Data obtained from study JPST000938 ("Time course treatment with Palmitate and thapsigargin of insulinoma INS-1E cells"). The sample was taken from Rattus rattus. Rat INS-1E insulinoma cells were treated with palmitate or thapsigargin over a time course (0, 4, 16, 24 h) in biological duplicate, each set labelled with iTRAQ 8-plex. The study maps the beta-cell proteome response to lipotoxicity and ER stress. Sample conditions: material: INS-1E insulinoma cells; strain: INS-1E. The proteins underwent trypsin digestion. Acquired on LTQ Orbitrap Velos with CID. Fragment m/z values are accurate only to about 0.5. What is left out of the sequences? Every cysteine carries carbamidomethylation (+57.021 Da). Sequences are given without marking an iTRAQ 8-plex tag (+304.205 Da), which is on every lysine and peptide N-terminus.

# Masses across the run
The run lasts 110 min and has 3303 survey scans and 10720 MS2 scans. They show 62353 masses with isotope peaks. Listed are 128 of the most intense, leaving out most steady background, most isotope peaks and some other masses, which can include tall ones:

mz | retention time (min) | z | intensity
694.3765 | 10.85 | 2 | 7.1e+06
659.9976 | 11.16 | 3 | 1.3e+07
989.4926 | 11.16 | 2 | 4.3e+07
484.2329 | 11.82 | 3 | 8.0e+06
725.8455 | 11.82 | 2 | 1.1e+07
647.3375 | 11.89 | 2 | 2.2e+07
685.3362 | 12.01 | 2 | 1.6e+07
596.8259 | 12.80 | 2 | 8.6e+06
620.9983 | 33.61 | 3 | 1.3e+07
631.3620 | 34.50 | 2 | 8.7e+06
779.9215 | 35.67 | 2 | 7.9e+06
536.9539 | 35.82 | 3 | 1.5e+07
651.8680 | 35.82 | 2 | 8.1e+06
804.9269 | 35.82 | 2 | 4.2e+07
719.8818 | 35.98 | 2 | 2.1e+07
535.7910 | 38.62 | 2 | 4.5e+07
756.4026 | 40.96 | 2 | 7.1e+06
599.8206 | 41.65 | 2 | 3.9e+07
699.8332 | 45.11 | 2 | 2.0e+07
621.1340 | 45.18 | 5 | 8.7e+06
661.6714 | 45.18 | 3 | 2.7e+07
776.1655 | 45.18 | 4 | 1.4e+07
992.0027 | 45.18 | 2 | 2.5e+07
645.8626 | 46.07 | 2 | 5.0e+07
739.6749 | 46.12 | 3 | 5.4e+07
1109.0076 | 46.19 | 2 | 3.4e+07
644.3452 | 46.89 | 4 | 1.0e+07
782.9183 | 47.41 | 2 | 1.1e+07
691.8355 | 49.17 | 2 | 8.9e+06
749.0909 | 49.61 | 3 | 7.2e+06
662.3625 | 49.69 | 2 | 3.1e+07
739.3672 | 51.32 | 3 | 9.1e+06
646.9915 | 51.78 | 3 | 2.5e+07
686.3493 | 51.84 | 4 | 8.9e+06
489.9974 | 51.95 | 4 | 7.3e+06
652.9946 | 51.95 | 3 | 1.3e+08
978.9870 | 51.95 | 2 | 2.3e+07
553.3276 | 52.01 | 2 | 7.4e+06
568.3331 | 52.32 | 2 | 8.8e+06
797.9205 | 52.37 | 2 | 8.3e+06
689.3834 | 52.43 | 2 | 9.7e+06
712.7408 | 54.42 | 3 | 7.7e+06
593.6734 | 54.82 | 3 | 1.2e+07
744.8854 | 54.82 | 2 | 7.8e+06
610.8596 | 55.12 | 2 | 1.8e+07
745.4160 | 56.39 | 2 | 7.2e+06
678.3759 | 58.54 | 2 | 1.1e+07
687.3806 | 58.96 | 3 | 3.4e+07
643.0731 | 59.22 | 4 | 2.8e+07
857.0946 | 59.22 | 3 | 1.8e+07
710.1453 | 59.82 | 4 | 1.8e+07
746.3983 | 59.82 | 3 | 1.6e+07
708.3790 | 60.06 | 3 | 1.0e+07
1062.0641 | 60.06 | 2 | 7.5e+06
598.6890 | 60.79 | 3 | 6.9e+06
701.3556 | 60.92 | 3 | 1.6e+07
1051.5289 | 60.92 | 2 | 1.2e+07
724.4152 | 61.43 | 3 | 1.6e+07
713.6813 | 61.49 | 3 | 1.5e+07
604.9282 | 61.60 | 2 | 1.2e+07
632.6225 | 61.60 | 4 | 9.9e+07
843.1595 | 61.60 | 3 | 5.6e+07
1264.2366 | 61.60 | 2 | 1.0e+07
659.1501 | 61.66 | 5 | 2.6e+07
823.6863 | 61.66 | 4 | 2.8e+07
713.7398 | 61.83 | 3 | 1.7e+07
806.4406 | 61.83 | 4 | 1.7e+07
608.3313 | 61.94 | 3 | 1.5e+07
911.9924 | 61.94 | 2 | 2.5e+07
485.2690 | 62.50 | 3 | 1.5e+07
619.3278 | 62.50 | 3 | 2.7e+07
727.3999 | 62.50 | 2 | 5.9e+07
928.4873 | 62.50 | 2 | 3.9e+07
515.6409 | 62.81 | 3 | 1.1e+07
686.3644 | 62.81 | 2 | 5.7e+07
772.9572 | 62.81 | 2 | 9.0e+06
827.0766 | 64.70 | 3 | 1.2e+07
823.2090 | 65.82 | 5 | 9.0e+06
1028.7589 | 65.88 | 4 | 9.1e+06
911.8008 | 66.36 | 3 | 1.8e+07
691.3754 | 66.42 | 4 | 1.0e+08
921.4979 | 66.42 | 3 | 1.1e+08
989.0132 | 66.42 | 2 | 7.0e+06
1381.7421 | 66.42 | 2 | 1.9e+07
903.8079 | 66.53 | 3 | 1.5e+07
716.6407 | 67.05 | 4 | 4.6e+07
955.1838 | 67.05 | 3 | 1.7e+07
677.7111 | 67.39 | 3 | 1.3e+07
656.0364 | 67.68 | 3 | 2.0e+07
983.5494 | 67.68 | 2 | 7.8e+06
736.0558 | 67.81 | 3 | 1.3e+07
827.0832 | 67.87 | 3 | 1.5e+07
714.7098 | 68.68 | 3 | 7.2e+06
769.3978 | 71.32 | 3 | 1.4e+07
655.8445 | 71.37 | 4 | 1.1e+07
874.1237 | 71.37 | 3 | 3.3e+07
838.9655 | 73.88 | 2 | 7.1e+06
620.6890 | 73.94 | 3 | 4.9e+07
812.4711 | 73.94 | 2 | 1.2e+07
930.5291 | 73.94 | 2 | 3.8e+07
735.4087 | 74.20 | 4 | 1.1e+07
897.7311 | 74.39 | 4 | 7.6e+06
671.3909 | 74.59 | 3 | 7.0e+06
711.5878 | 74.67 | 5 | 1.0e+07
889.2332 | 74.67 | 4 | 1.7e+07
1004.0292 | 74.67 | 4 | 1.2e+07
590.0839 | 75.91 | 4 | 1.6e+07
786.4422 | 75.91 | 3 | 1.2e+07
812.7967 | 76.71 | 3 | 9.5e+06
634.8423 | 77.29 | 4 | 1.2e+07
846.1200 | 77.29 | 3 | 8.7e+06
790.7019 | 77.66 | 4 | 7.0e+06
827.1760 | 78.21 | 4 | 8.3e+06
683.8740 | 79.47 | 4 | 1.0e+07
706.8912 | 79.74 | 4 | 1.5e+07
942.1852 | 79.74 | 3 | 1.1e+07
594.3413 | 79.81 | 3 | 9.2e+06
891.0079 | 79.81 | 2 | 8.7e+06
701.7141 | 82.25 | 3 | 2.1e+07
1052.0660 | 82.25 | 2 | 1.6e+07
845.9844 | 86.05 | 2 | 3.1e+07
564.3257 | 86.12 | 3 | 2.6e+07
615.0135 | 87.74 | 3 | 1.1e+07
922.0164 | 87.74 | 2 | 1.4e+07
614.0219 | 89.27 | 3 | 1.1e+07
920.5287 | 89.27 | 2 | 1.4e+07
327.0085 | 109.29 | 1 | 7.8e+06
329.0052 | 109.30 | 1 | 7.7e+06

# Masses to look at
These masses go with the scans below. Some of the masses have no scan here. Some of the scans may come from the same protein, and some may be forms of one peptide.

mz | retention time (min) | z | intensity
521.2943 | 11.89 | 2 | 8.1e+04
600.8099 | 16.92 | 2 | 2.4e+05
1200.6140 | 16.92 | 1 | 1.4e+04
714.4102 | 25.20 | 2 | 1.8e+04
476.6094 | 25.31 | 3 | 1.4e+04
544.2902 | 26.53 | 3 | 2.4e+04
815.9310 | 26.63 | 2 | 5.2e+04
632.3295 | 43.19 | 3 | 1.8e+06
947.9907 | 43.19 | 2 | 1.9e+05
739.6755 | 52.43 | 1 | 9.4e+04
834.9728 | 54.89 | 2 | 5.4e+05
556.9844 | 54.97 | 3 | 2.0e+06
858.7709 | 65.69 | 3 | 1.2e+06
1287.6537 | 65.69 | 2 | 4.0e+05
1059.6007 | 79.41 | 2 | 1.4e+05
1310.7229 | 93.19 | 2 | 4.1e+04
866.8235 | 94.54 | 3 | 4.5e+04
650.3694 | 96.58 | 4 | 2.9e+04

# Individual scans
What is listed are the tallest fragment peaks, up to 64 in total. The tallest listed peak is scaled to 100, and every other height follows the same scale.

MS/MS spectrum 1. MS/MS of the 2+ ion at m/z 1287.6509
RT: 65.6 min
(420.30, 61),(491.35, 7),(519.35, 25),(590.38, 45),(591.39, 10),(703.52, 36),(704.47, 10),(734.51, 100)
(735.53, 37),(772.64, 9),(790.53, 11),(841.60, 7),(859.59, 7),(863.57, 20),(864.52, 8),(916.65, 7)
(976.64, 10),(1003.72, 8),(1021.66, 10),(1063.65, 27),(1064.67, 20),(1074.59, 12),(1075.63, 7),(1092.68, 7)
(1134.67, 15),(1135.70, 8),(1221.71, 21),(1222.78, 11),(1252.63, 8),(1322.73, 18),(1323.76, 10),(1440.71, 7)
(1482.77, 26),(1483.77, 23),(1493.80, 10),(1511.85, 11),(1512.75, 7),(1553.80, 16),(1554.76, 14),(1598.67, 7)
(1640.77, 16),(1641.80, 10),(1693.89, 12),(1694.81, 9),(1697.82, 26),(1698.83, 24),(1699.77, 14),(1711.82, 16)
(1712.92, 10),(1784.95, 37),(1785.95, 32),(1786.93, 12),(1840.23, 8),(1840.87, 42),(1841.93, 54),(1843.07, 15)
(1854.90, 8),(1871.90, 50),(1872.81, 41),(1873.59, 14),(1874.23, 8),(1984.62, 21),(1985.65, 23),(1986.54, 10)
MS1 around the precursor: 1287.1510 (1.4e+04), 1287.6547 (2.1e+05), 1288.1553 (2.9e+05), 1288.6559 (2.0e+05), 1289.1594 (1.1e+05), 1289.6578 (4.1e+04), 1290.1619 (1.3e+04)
Peptide matches:
1) DVALSSGSACTSASLEPSYVLR, firm
Identified fragments:
734.51  y6
863.57  y7
976.64  y8
1063.65  y9
1134.67  y10
1221.71  y11
1322.73  y12
1482.77  y13
1553.80  y14
1640.77  y15
1697.82  y16
1784.95  y17
1871.90  y18
420.30  b1
519.35  b2
590.38  b3
703.52  b4
790.53  b5
1021.66  b8
1092.68  b9
1252.63  b10
1440.71  b12
1511.85  b13
1598.67  b14
1711.82  b15
1840.87  b16
1854.90  y18-NH3
772.64  b5-H2O
859.59  b6-H2O
916.65  b7-H2O
1003.72  b8-H2O
1074.59  b9-H2O
1493.80  b13-H2O
1693.89  b15-H2O
491.35  a2
591.39  b3 13C
704.47  b4 13C
735.53  y6 13C
864.52  y7 13C
1135.70  y10 13C
1222.78  y11 13C
1323.76  y12 13C
1483.77  y13 13C
1512.75  b13 13C
1554.76  y14 13C
1641.80  y15 13C
1694.81  b15-H2O 13C
1698.83  y16 13C
1712.92  b15 13C
1785.95  y17 13C
1841.93  b16 13C
1872.81  y18 13C

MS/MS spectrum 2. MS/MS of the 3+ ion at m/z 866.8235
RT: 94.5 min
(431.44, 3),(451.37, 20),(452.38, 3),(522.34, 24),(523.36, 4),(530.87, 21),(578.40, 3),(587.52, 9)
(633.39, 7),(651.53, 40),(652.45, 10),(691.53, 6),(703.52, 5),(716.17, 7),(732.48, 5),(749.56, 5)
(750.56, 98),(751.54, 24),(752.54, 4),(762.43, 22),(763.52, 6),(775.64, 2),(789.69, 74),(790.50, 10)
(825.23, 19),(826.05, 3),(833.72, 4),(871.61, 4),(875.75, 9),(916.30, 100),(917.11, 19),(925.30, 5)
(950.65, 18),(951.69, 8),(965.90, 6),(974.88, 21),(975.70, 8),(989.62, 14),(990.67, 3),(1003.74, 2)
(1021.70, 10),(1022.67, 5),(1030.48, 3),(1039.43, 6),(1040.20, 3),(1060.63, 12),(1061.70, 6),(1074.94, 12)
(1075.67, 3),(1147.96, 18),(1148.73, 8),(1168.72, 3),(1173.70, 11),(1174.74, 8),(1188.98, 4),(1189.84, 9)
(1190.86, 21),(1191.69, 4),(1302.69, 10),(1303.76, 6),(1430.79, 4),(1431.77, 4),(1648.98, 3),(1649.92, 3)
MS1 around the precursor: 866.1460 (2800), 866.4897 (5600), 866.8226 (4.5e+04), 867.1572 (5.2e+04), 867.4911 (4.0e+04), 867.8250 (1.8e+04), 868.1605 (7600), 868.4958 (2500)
Peptide matches:
1) SGELAVQALEQFATVVEAK, firm
Identified fragments:
451.37  y1
522.34  y2
651.53  y3
750.56  y4
950.65  y6
1021.70  y7
1168.72  y8
1075.67  y17++
578.40  b3
691.53  b4
762.43  b5
989.62  b7
1060.63  b8
530.87  b8++
1173.70  b9
587.52  b9++
1302.69  b10
1430.79  b11
716.17  b11++
789.69  b12++
1648.98  b13
825.23  b13++
875.75  b14++
974.88  b16++
1074.94  b18++
633.39  y3-H2O
732.48  y4-H2O
1003.74  y7-H2O
916.30  b15-H2O++
452.38  y1 13C
523.36  y2 13C
652.45  y3 13C
751.54  y4 13C
763.52  b5 13C
951.69  y6 13C
990.67  b7 13C
1022.67  y7 13C
1061.70  b8 13C
1174.74  b9 13C
1303.76  b10 13C
1431.77  b11 13C
1649.92  b13 13C

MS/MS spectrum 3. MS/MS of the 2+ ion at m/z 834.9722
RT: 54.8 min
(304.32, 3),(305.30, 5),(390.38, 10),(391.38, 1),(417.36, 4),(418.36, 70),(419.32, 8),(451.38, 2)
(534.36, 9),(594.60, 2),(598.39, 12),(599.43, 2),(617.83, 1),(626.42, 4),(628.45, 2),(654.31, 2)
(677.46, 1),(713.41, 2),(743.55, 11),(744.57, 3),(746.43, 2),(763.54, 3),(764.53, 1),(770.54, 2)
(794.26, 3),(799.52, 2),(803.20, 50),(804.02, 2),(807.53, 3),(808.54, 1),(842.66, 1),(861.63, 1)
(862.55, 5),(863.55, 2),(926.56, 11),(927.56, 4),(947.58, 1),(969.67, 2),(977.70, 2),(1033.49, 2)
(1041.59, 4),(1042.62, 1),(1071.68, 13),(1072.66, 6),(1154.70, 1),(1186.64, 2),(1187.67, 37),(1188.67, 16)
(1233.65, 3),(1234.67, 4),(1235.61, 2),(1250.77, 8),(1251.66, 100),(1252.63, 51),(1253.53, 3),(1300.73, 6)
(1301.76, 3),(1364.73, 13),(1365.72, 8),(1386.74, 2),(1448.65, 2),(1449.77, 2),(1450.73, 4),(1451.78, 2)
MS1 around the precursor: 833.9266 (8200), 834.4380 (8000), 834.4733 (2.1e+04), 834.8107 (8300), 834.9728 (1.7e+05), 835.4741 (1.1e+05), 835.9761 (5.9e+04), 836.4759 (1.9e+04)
Peptide matches:
1) IPLDVNDM(+15.99)K, firm
Identified fragments:
451.38  y1
598.39  y2
713.41  y3
926.56  y5
1041.59  y6
1251.66  y8
626.42  y8++
418.36  b1
628.45  b3
743.55  b4
1071.68  b7
1233.65  y8-H2O
1234.67  y8-NH3
390.38  a1
419.32  b1 13C
599.43  y2 13C
744.57  b4 13C
927.56  y5 13C
1042.62  y6 13C
1072.66  b7 13C
1235.61  y8-NH3 13C
1252.63  y8 13C

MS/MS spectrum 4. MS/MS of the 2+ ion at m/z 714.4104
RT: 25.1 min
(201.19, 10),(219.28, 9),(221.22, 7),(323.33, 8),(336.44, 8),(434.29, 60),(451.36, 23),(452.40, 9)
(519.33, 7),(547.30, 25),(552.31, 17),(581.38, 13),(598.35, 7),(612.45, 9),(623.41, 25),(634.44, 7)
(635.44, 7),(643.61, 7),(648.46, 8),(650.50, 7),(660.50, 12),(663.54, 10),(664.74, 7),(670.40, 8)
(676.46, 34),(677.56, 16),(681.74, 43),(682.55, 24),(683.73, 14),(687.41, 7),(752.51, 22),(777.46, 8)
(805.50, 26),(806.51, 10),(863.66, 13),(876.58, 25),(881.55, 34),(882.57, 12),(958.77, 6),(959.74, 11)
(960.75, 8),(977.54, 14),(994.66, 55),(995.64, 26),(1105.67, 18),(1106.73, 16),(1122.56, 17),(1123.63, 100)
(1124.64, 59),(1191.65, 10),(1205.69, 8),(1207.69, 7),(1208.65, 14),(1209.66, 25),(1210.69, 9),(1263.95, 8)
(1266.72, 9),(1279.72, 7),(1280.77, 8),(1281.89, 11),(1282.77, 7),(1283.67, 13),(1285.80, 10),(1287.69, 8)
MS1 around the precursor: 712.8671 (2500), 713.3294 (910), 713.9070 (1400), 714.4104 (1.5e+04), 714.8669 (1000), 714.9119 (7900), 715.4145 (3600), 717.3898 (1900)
Peptide matches:
1) ELEEATK, fair
2) EIEEATK, speculative
Identified fragments for the leading candidate:
451.36  y1
552.31  y2
623.41  y3
752.51  y4
881.55  y5
994.66  y6
434.29  b1
547.30  b2
676.46  b3
805.50  b4
876.58  b5
977.54  b6
519.33  a2
648.46  a3
777.46  a4
452.40  y1 13C
677.56  b3 13C
806.51  b4 13C
882.57  y5 13C
995.64  y6 13C

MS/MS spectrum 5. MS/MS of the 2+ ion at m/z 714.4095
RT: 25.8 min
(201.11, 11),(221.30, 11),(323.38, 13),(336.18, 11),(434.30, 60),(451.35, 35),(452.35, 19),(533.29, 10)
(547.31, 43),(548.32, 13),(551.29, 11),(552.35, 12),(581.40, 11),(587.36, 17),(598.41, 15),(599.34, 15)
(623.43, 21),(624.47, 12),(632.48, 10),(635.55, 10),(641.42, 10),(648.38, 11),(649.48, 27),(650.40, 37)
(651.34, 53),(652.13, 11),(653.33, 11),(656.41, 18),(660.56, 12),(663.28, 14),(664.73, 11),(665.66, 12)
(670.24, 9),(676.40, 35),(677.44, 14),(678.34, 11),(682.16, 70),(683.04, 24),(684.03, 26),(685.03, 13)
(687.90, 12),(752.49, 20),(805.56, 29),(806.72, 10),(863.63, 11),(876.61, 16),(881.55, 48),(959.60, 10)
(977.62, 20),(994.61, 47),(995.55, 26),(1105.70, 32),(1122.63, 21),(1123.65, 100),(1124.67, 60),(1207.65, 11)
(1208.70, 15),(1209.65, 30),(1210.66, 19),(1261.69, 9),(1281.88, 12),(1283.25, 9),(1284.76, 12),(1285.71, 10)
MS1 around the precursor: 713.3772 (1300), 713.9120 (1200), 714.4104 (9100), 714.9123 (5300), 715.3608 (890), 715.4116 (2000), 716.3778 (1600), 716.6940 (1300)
Peptide matches:
1) ELEEATK, fair
2) EIEEATK, speculative
Identified fragments for the leading candidate:
451.35  y1
552.35  y2
623.43  y3
752.49  y4
881.55  y5
994.61  y6
434.30  b1
547.31  b2
676.40  b3
805.56  b4
876.61  b5
959.60  b6-H2O
648.38  a3
977.62  b6 or y6-NH3
548.32  b2 13C
677.44  b3 13C
806.72  b4 13C
995.55  y6 13C

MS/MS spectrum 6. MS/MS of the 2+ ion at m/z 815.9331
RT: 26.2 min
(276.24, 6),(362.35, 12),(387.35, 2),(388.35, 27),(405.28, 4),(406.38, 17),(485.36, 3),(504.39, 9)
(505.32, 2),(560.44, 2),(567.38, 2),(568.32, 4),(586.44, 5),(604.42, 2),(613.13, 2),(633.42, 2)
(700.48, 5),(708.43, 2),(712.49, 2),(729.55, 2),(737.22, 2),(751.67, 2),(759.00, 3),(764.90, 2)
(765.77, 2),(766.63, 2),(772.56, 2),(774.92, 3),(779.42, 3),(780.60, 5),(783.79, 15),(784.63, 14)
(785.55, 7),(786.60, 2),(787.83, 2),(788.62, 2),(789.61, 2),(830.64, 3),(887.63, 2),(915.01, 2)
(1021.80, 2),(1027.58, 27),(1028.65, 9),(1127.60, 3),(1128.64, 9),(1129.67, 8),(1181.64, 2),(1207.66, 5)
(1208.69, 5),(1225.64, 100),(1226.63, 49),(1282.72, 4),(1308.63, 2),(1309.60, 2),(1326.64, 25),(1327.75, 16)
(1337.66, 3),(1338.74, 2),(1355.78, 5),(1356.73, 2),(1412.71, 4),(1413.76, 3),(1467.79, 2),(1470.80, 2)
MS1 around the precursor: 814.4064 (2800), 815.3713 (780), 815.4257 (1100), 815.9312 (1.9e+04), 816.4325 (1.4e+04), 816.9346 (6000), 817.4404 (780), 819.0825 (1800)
Peptide matches:
1) TPTPEPAEVETR, firm
Identified fragments:
276.24  y2
405.28  y3
504.39  y4
633.42  y5
1027.58  y9
1128.64  y10
1225.64  y11
406.38  b1
604.42  b3
830.64  b5
1127.60  b8
1355.78  b10
388.35  y3-NH3
1207.66  y11-H2O
485.36  b2-H2O
586.44  b3-H2O
1337.66  b10-H2O
505.32  y4 13C
1028.65  y9 13C
1129.67  y10 13C
1356.73  b10 13C

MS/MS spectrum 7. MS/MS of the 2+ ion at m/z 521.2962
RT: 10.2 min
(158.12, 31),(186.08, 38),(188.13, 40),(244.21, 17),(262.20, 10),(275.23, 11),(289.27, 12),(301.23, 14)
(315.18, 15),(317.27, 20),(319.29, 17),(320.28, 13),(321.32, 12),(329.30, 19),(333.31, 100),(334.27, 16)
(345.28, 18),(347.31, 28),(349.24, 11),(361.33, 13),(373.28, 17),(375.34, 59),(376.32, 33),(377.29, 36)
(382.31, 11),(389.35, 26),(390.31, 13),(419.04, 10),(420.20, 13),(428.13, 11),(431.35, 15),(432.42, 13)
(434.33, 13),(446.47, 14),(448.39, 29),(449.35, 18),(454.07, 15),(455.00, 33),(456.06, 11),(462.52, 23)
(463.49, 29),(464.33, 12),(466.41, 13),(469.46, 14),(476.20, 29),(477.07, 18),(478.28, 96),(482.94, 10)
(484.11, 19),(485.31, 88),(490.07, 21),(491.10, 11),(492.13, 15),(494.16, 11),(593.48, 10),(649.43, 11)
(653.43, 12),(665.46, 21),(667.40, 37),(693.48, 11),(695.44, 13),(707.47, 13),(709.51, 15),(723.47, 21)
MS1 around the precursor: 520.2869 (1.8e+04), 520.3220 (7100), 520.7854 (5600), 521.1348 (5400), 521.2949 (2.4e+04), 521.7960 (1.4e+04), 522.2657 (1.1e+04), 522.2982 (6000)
Peptide matches: unidentified

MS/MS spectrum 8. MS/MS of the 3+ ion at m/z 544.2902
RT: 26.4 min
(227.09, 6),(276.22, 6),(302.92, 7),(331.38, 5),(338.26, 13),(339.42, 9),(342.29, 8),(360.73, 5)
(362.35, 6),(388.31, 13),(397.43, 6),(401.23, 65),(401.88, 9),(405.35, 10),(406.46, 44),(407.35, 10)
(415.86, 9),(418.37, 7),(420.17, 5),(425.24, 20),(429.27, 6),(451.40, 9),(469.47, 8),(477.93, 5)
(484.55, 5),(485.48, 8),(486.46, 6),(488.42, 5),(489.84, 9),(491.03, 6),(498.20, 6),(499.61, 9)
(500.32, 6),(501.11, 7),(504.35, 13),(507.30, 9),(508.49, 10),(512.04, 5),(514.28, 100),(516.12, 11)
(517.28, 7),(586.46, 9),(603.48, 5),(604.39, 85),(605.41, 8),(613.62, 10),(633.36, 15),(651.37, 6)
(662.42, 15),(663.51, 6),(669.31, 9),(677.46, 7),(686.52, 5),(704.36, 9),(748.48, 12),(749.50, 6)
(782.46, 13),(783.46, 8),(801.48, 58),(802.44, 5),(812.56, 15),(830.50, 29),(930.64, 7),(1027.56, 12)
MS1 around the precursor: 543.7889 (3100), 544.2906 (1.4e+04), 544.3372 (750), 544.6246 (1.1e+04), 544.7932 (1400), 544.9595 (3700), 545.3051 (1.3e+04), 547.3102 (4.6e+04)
Same neutral mass as scan 6, at another charge and at about the same time. Recurring here: scan 6's b1, b3, b5, y2, y3, y4, y5 and y9.
Peptide matches:
1) TPTPEPAEVETR, firm
Identified fragments:
276.22  y2
405.35  y3
504.35  y4
633.36  y5
704.36  y6
801.48  y7
401.23  y7++
930.64  y8
1027.56  y9
514.28  y9++
613.62  y11++
406.46  b1
604.39  b3
830.50  b5
415.86  b5++
388.31  y3-NH3
586.46  b3-H2O
812.56  b5-H2O
407.35  b1 13C
605.41  b3 13C
802.44  y7 13C

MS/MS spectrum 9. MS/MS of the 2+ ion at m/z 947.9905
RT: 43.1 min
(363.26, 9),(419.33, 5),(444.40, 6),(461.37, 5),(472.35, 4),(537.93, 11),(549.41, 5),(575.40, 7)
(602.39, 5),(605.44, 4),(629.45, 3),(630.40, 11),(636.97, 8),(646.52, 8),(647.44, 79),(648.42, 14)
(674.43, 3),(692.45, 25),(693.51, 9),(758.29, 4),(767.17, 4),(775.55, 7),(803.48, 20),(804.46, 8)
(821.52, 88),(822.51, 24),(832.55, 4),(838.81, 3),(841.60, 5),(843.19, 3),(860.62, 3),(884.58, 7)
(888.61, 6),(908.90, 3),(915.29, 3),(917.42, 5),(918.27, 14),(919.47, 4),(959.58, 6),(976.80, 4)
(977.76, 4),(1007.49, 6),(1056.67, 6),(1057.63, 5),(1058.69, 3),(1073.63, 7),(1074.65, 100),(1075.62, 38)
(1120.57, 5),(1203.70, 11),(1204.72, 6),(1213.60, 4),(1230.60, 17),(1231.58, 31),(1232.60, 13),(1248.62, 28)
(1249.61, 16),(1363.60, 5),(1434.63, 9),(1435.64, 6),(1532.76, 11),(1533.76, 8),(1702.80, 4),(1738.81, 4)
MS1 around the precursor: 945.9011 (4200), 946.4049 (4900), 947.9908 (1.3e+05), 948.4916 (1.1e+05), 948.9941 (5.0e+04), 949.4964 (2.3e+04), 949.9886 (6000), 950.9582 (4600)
Peptide matches:
1) RADQLADESLESTR, firm
Identified fragments:
363.26  y3
605.44  y5
692.45  y6
821.52  y7
1007.49  y9
1120.57  y10
1248.62  y11
1363.60  y12
1434.63  y13
461.37  b1
647.44  b3
775.55  b4
888.61  b5
959.58  b6
1074.65  b7
537.93  b7++
1203.70  b8
602.39  b8++
1532.76  b11
674.43  y6-H2O
803.48  y7-H2O
1230.60  y11-H2O
1231.58  y11-NH3
629.45  b3-H2O
630.40  b3-NH3
1056.67  b7-H2O
860.62  a5
648.42  b3 13C
693.51  y6 13C
822.51  y7 13C
1075.62  b7 13C
1204.72  b8 13C
1232.60  y11-NH3 13C
1249.61  y11 13C
1435.64  y13 13C
1533.76  b11 13C

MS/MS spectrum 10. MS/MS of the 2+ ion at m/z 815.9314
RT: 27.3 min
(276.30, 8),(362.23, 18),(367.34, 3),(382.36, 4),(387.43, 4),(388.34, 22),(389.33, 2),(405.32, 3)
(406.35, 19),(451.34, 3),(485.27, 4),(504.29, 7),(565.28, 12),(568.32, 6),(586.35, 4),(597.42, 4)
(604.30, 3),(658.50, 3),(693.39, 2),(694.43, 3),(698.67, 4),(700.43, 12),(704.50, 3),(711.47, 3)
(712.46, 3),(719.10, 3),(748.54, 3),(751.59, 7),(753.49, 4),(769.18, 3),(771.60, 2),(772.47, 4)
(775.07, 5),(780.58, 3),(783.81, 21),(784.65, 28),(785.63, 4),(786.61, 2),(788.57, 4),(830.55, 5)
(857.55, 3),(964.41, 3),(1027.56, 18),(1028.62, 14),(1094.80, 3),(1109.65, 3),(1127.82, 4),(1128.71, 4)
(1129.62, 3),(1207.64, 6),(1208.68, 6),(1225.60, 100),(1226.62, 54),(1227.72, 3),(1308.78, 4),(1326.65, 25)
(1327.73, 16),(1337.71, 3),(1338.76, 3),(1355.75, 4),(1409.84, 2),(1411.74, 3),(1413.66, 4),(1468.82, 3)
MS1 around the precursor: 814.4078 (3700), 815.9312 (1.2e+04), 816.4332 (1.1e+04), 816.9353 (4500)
Same neutral mass as scan 8, at another charge. Recurring here: that scan's b1, b5, y2, y3, y4, y6 and y9.
Peptide matches:
1) TPTPEPAEVETR, firm
Identified fragments:
276.30  y2
405.32  y3
504.29  y4
704.50  y6
1027.56  y9
1128.71  y10
565.28  y10++
1225.60  y11
406.35  b1
830.55  b5
1355.75  b10
388.34  y3-NH3
1207.64  y11-H2O
485.27  b2-H2O
586.35  b3-H2O
1109.65  b8-H2O
1337.71  b10-H2O
389.33  y3-NH3 13C
1028.62  y9 13C
1129.62  y10 13C

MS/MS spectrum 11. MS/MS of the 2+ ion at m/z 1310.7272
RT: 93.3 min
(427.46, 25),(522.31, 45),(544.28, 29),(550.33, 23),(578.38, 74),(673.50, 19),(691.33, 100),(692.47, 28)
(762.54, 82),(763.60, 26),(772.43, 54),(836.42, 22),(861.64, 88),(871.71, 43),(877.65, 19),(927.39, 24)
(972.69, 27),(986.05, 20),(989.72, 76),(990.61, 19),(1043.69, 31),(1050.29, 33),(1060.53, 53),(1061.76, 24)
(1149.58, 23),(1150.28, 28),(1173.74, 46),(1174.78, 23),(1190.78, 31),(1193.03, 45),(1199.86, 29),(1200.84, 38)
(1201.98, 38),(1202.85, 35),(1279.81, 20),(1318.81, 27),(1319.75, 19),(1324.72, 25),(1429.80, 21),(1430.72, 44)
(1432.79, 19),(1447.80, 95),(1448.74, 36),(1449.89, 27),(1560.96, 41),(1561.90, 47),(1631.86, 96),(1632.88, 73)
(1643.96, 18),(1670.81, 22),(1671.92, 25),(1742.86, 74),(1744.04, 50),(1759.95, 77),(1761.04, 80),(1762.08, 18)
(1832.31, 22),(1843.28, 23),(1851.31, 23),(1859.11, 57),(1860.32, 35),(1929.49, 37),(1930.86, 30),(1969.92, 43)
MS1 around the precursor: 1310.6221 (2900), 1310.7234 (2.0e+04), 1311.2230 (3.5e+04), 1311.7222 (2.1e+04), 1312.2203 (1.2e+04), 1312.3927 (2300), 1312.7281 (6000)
Peptide matches: no reliable match

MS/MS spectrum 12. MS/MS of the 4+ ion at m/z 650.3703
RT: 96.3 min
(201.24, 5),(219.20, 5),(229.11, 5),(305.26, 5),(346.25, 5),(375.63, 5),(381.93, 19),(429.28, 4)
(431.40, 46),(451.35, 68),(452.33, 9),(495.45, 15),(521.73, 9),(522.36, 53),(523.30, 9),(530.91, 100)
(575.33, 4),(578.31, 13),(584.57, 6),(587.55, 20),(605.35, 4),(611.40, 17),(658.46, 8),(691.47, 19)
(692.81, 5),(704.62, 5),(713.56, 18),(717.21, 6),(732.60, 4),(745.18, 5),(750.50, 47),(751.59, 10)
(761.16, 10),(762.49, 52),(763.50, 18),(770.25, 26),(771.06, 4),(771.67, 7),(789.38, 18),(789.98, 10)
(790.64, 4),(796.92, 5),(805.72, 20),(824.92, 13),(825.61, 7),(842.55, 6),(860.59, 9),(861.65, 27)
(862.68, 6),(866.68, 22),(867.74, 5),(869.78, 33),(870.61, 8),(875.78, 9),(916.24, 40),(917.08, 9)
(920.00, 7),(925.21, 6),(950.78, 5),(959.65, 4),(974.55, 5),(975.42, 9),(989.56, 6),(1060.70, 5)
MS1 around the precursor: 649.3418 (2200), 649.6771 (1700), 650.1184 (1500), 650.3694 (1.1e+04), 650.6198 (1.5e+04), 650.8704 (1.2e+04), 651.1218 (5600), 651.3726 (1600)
The same neutral mass as scan 2, at another charge, but 2 min later. Shared peaks include that scan's b9++, b12++, b13++, b14++, b16++, y1, y2 and y4.
Peptide matches:
1) SGELAVQALEQFATVVEAK, firm
Identified fragments:
451.35  y1
522.36  y2
750.50  y4
713.56  y10++
770.25  y11++
805.72  y12++
869.78  y13++
578.31  b3
691.47  b4
762.49  b5
381.93  b5++
861.65  b6
989.56  b7
495.45  b7++
1060.70  b8
530.91  b8++
587.55  b9++
789.38  b12++
824.92  b13++
875.78  b14++
925.21  b15++
974.55  b16++
761.16  y11-H2O++
860.59  y13-H2O++
866.68  b14-H2O++
916.24  b15-H2O++
431.40  b6++ or b2-H2O
452.33  y1 13C
523.30  y2 13C
751.59  y4 13C
763.50  b5 13C
862.68  b6 13C

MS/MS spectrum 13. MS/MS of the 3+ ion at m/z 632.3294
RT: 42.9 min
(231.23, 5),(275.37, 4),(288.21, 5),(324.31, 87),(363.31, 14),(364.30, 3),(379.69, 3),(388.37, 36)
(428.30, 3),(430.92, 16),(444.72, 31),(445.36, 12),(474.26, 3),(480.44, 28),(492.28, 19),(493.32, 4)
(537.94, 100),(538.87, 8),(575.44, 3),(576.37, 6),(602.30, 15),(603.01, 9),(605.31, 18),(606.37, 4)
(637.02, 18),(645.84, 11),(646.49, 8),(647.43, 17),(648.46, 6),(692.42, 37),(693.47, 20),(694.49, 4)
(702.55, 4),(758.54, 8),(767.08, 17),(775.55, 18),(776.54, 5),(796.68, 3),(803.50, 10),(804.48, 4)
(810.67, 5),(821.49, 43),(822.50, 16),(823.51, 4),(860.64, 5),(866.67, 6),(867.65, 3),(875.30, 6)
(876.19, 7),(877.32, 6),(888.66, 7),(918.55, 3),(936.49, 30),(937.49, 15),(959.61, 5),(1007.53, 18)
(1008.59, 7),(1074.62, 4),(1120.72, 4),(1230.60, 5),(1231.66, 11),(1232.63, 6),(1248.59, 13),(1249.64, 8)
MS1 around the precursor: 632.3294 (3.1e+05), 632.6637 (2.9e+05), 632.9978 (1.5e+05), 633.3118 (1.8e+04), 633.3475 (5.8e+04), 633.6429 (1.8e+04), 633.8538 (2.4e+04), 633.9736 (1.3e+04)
The same neutral mass as scan 9, in a different charge state and at about the same time. Recurring here: scan 9's b8++, y3, y5, y6, y7, y9, y10 and y11.
Peptide matches:
1) RADQLADESLESTR, firm
Identified fragments:
363.31  y3
492.28  y4
605.31  y5
692.42  y6
821.49  y7
936.49  y8
1007.53  y9
1120.72  y10
1248.59  y11
231.23  b1++
647.43  b3
324.31  b3++
775.55  b4
388.37  b4++
888.66  b5
444.72  b5++
959.61  b6
480.44  b6++
1074.62  b7
537.94  b7++
602.30  b8++
645.84  b9++
702.55  b10++
767.08  b11++
810.67  b12++
474.26  y4-H2O
1231.66  y11-NH3
637.02  b9-H2O++
364.30  y3 13C
493.32  y4 13C
606.37  y5 13C
648.46  b3 13C
693.47  y6 13C
776.54  b4 13C
822.50  y7 13C
937.49  y8 13C
1008.59  y9 13C
1232.63  y11-NH3 13C
1249.64  y11 13C

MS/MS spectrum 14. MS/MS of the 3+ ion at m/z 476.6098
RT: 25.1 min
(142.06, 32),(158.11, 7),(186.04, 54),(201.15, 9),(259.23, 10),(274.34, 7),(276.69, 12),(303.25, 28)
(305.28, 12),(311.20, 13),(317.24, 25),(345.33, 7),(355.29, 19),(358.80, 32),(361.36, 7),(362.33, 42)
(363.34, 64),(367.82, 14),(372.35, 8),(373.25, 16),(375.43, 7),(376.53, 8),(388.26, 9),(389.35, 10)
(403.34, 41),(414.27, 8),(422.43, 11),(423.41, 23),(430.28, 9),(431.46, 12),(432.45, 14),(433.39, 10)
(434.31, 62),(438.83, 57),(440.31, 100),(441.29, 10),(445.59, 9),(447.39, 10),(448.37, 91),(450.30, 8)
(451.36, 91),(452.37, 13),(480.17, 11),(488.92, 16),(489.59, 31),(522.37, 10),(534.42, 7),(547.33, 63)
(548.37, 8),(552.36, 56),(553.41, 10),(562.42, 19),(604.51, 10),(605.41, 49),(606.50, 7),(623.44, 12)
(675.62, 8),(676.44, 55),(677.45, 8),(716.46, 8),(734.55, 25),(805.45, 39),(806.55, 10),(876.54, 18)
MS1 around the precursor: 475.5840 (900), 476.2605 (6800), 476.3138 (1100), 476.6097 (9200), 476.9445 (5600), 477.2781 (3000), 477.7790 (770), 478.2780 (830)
Peptide matches:
1) ELEEATK, fair
2) EIEEATK, speculative
Identified fragments for the leading candidate:
451.36  y1
552.36  y2
276.69  y2++
623.44  y3
434.31  b1
547.33  b2
274.34  b2++
676.44  b3
805.45  b4
403.34  b4++
876.54  b5
438.83  b5++
489.59  b6++
534.42  y2-H2O
432.45  y5-H2O++
452.37  y1 13C
548.37  b2 13C
553.41  y2 13C
677.45  b3 13C
806.55  b4 13C

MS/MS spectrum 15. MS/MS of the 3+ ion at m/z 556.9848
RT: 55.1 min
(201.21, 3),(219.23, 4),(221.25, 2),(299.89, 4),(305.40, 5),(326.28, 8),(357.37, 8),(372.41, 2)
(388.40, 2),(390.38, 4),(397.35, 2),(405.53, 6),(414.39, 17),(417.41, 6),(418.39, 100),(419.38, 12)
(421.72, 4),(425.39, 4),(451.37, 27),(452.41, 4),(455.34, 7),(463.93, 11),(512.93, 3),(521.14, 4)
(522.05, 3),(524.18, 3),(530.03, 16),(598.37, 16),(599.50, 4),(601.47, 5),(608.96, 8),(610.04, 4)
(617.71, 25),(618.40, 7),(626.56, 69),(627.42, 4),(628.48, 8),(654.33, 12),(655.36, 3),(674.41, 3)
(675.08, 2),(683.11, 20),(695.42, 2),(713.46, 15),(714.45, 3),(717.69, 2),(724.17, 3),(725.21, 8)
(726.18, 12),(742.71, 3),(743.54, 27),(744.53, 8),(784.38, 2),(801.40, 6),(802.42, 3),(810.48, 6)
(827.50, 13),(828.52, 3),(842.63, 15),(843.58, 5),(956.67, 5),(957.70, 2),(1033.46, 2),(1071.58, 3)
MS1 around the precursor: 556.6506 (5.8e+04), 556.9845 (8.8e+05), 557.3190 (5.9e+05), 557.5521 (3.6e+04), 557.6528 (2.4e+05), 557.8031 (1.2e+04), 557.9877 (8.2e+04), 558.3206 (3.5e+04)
Same neutral mass as scan 3, in a different charge state and at about the same time. The peaks in common include that scan's b1, b3, b4, b7, y1, y2, y3 and y8++.
Peptide matches:
1) IPLDVNDM(+15.99)K, firm
Identified fragments:
451.37  y1
598.37  y2
713.46  y3
827.50  y4
414.39  y4++
463.93  y5++
626.56  y8++
418.39  b1
628.48  b3
743.54  b4
842.63  b5
956.67  b6
1071.58  b7
695.42  y3-H2O
810.48  y4-NH3
390.38  a1
419.38  b1 13C
452.41  y1 13C
599.50  y2 13C
714.45  y3 13C
744.53  b4 13C
828.52  y4 13C
843.58  b5 13C
957.70  b6 13C

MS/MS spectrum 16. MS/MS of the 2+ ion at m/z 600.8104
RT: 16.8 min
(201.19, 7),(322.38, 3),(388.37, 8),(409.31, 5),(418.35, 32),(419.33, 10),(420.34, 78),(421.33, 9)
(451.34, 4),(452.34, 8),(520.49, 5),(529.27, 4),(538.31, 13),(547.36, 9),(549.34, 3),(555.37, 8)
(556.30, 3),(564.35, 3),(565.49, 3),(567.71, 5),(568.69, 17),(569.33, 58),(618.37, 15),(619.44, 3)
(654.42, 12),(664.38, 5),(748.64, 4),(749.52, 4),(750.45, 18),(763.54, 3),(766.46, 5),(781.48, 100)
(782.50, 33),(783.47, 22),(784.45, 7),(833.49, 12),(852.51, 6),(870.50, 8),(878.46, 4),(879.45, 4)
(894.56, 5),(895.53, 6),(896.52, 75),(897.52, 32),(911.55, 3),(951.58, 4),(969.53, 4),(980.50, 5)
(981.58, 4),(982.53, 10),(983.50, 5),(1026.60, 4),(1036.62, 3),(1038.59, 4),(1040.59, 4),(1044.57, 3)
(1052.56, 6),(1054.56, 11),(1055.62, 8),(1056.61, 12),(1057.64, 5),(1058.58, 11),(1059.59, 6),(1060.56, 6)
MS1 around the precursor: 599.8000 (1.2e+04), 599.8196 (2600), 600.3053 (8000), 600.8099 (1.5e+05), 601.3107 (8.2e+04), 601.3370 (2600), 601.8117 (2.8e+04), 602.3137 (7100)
Peptide matches:
1) DYAESVGR, firm
Identified fragments:
418.35  y4
547.36  y5
618.37  y6
781.48  y7
420.34  b1
654.42  b3
783.47  b4
870.50  b5
969.53  b6
1026.60  b7
529.27  y5-H2O
763.54  y7-H2O
565.49  b2-H2O
852.51  b5-H2O
951.58  b6-H2O
555.37  a2
419.33  y4 13C
421.33  b1 13C
619.44  y6 13C
782.50  y7 13C
784.45  b4 13C

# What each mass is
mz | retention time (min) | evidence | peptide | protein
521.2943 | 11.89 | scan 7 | no label | -
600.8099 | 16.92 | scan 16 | DYAESVGR | Ncoa5
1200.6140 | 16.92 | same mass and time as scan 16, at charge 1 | DYAESVGR | Ncoa5
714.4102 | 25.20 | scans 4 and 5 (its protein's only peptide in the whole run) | ELEEATK (I or L uncertain) | Luzp1 (or a close relative) (rests on one peptide)
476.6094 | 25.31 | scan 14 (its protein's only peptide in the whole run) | ELEEATK (I or L uncertain) | Luzp1 (or a close relative) (rests on one peptide)
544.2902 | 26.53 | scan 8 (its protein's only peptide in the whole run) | TPTPEPAEVETR | Nrbp1 (rests on one peptide)
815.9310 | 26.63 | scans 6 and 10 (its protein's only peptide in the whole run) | TPTPEPAEVETR | Nrbp1 (rests on one peptide)
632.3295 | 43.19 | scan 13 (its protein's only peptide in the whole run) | RADQLADESLESTR | Snap25 (rests on one peptide)
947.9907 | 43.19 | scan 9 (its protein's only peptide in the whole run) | RADQLADESLESTR | Snap25 (rests on one peptide)
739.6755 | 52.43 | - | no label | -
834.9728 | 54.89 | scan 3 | IPLDVNDM(+15.99)K | Nfs1
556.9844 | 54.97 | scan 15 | IPLDVNDM(+15.99)K | Nfs1
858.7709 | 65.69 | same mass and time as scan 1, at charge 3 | DVALSSGSACTSASLEPSYVLR | Nfs1
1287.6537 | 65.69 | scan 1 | DVALSSGSACTSASLEPSYVLR | Nfs1
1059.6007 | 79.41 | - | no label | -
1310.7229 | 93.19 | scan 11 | no label | -
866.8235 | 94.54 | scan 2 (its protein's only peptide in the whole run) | SGELAVQALEQFATVVEAK | Acadvl (rests on one peptide)
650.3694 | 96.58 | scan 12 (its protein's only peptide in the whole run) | SGELAVQALEQFATVVEAK | Acadvl (rests on one peptide)

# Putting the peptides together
- Scans 1, 3 and 15: 2 peptides of Cysteine desulfurase (Nfs1, Q99P39, Rattus norvegicus). These scans cover residues 234-242 and 366-387 of its 451 residues.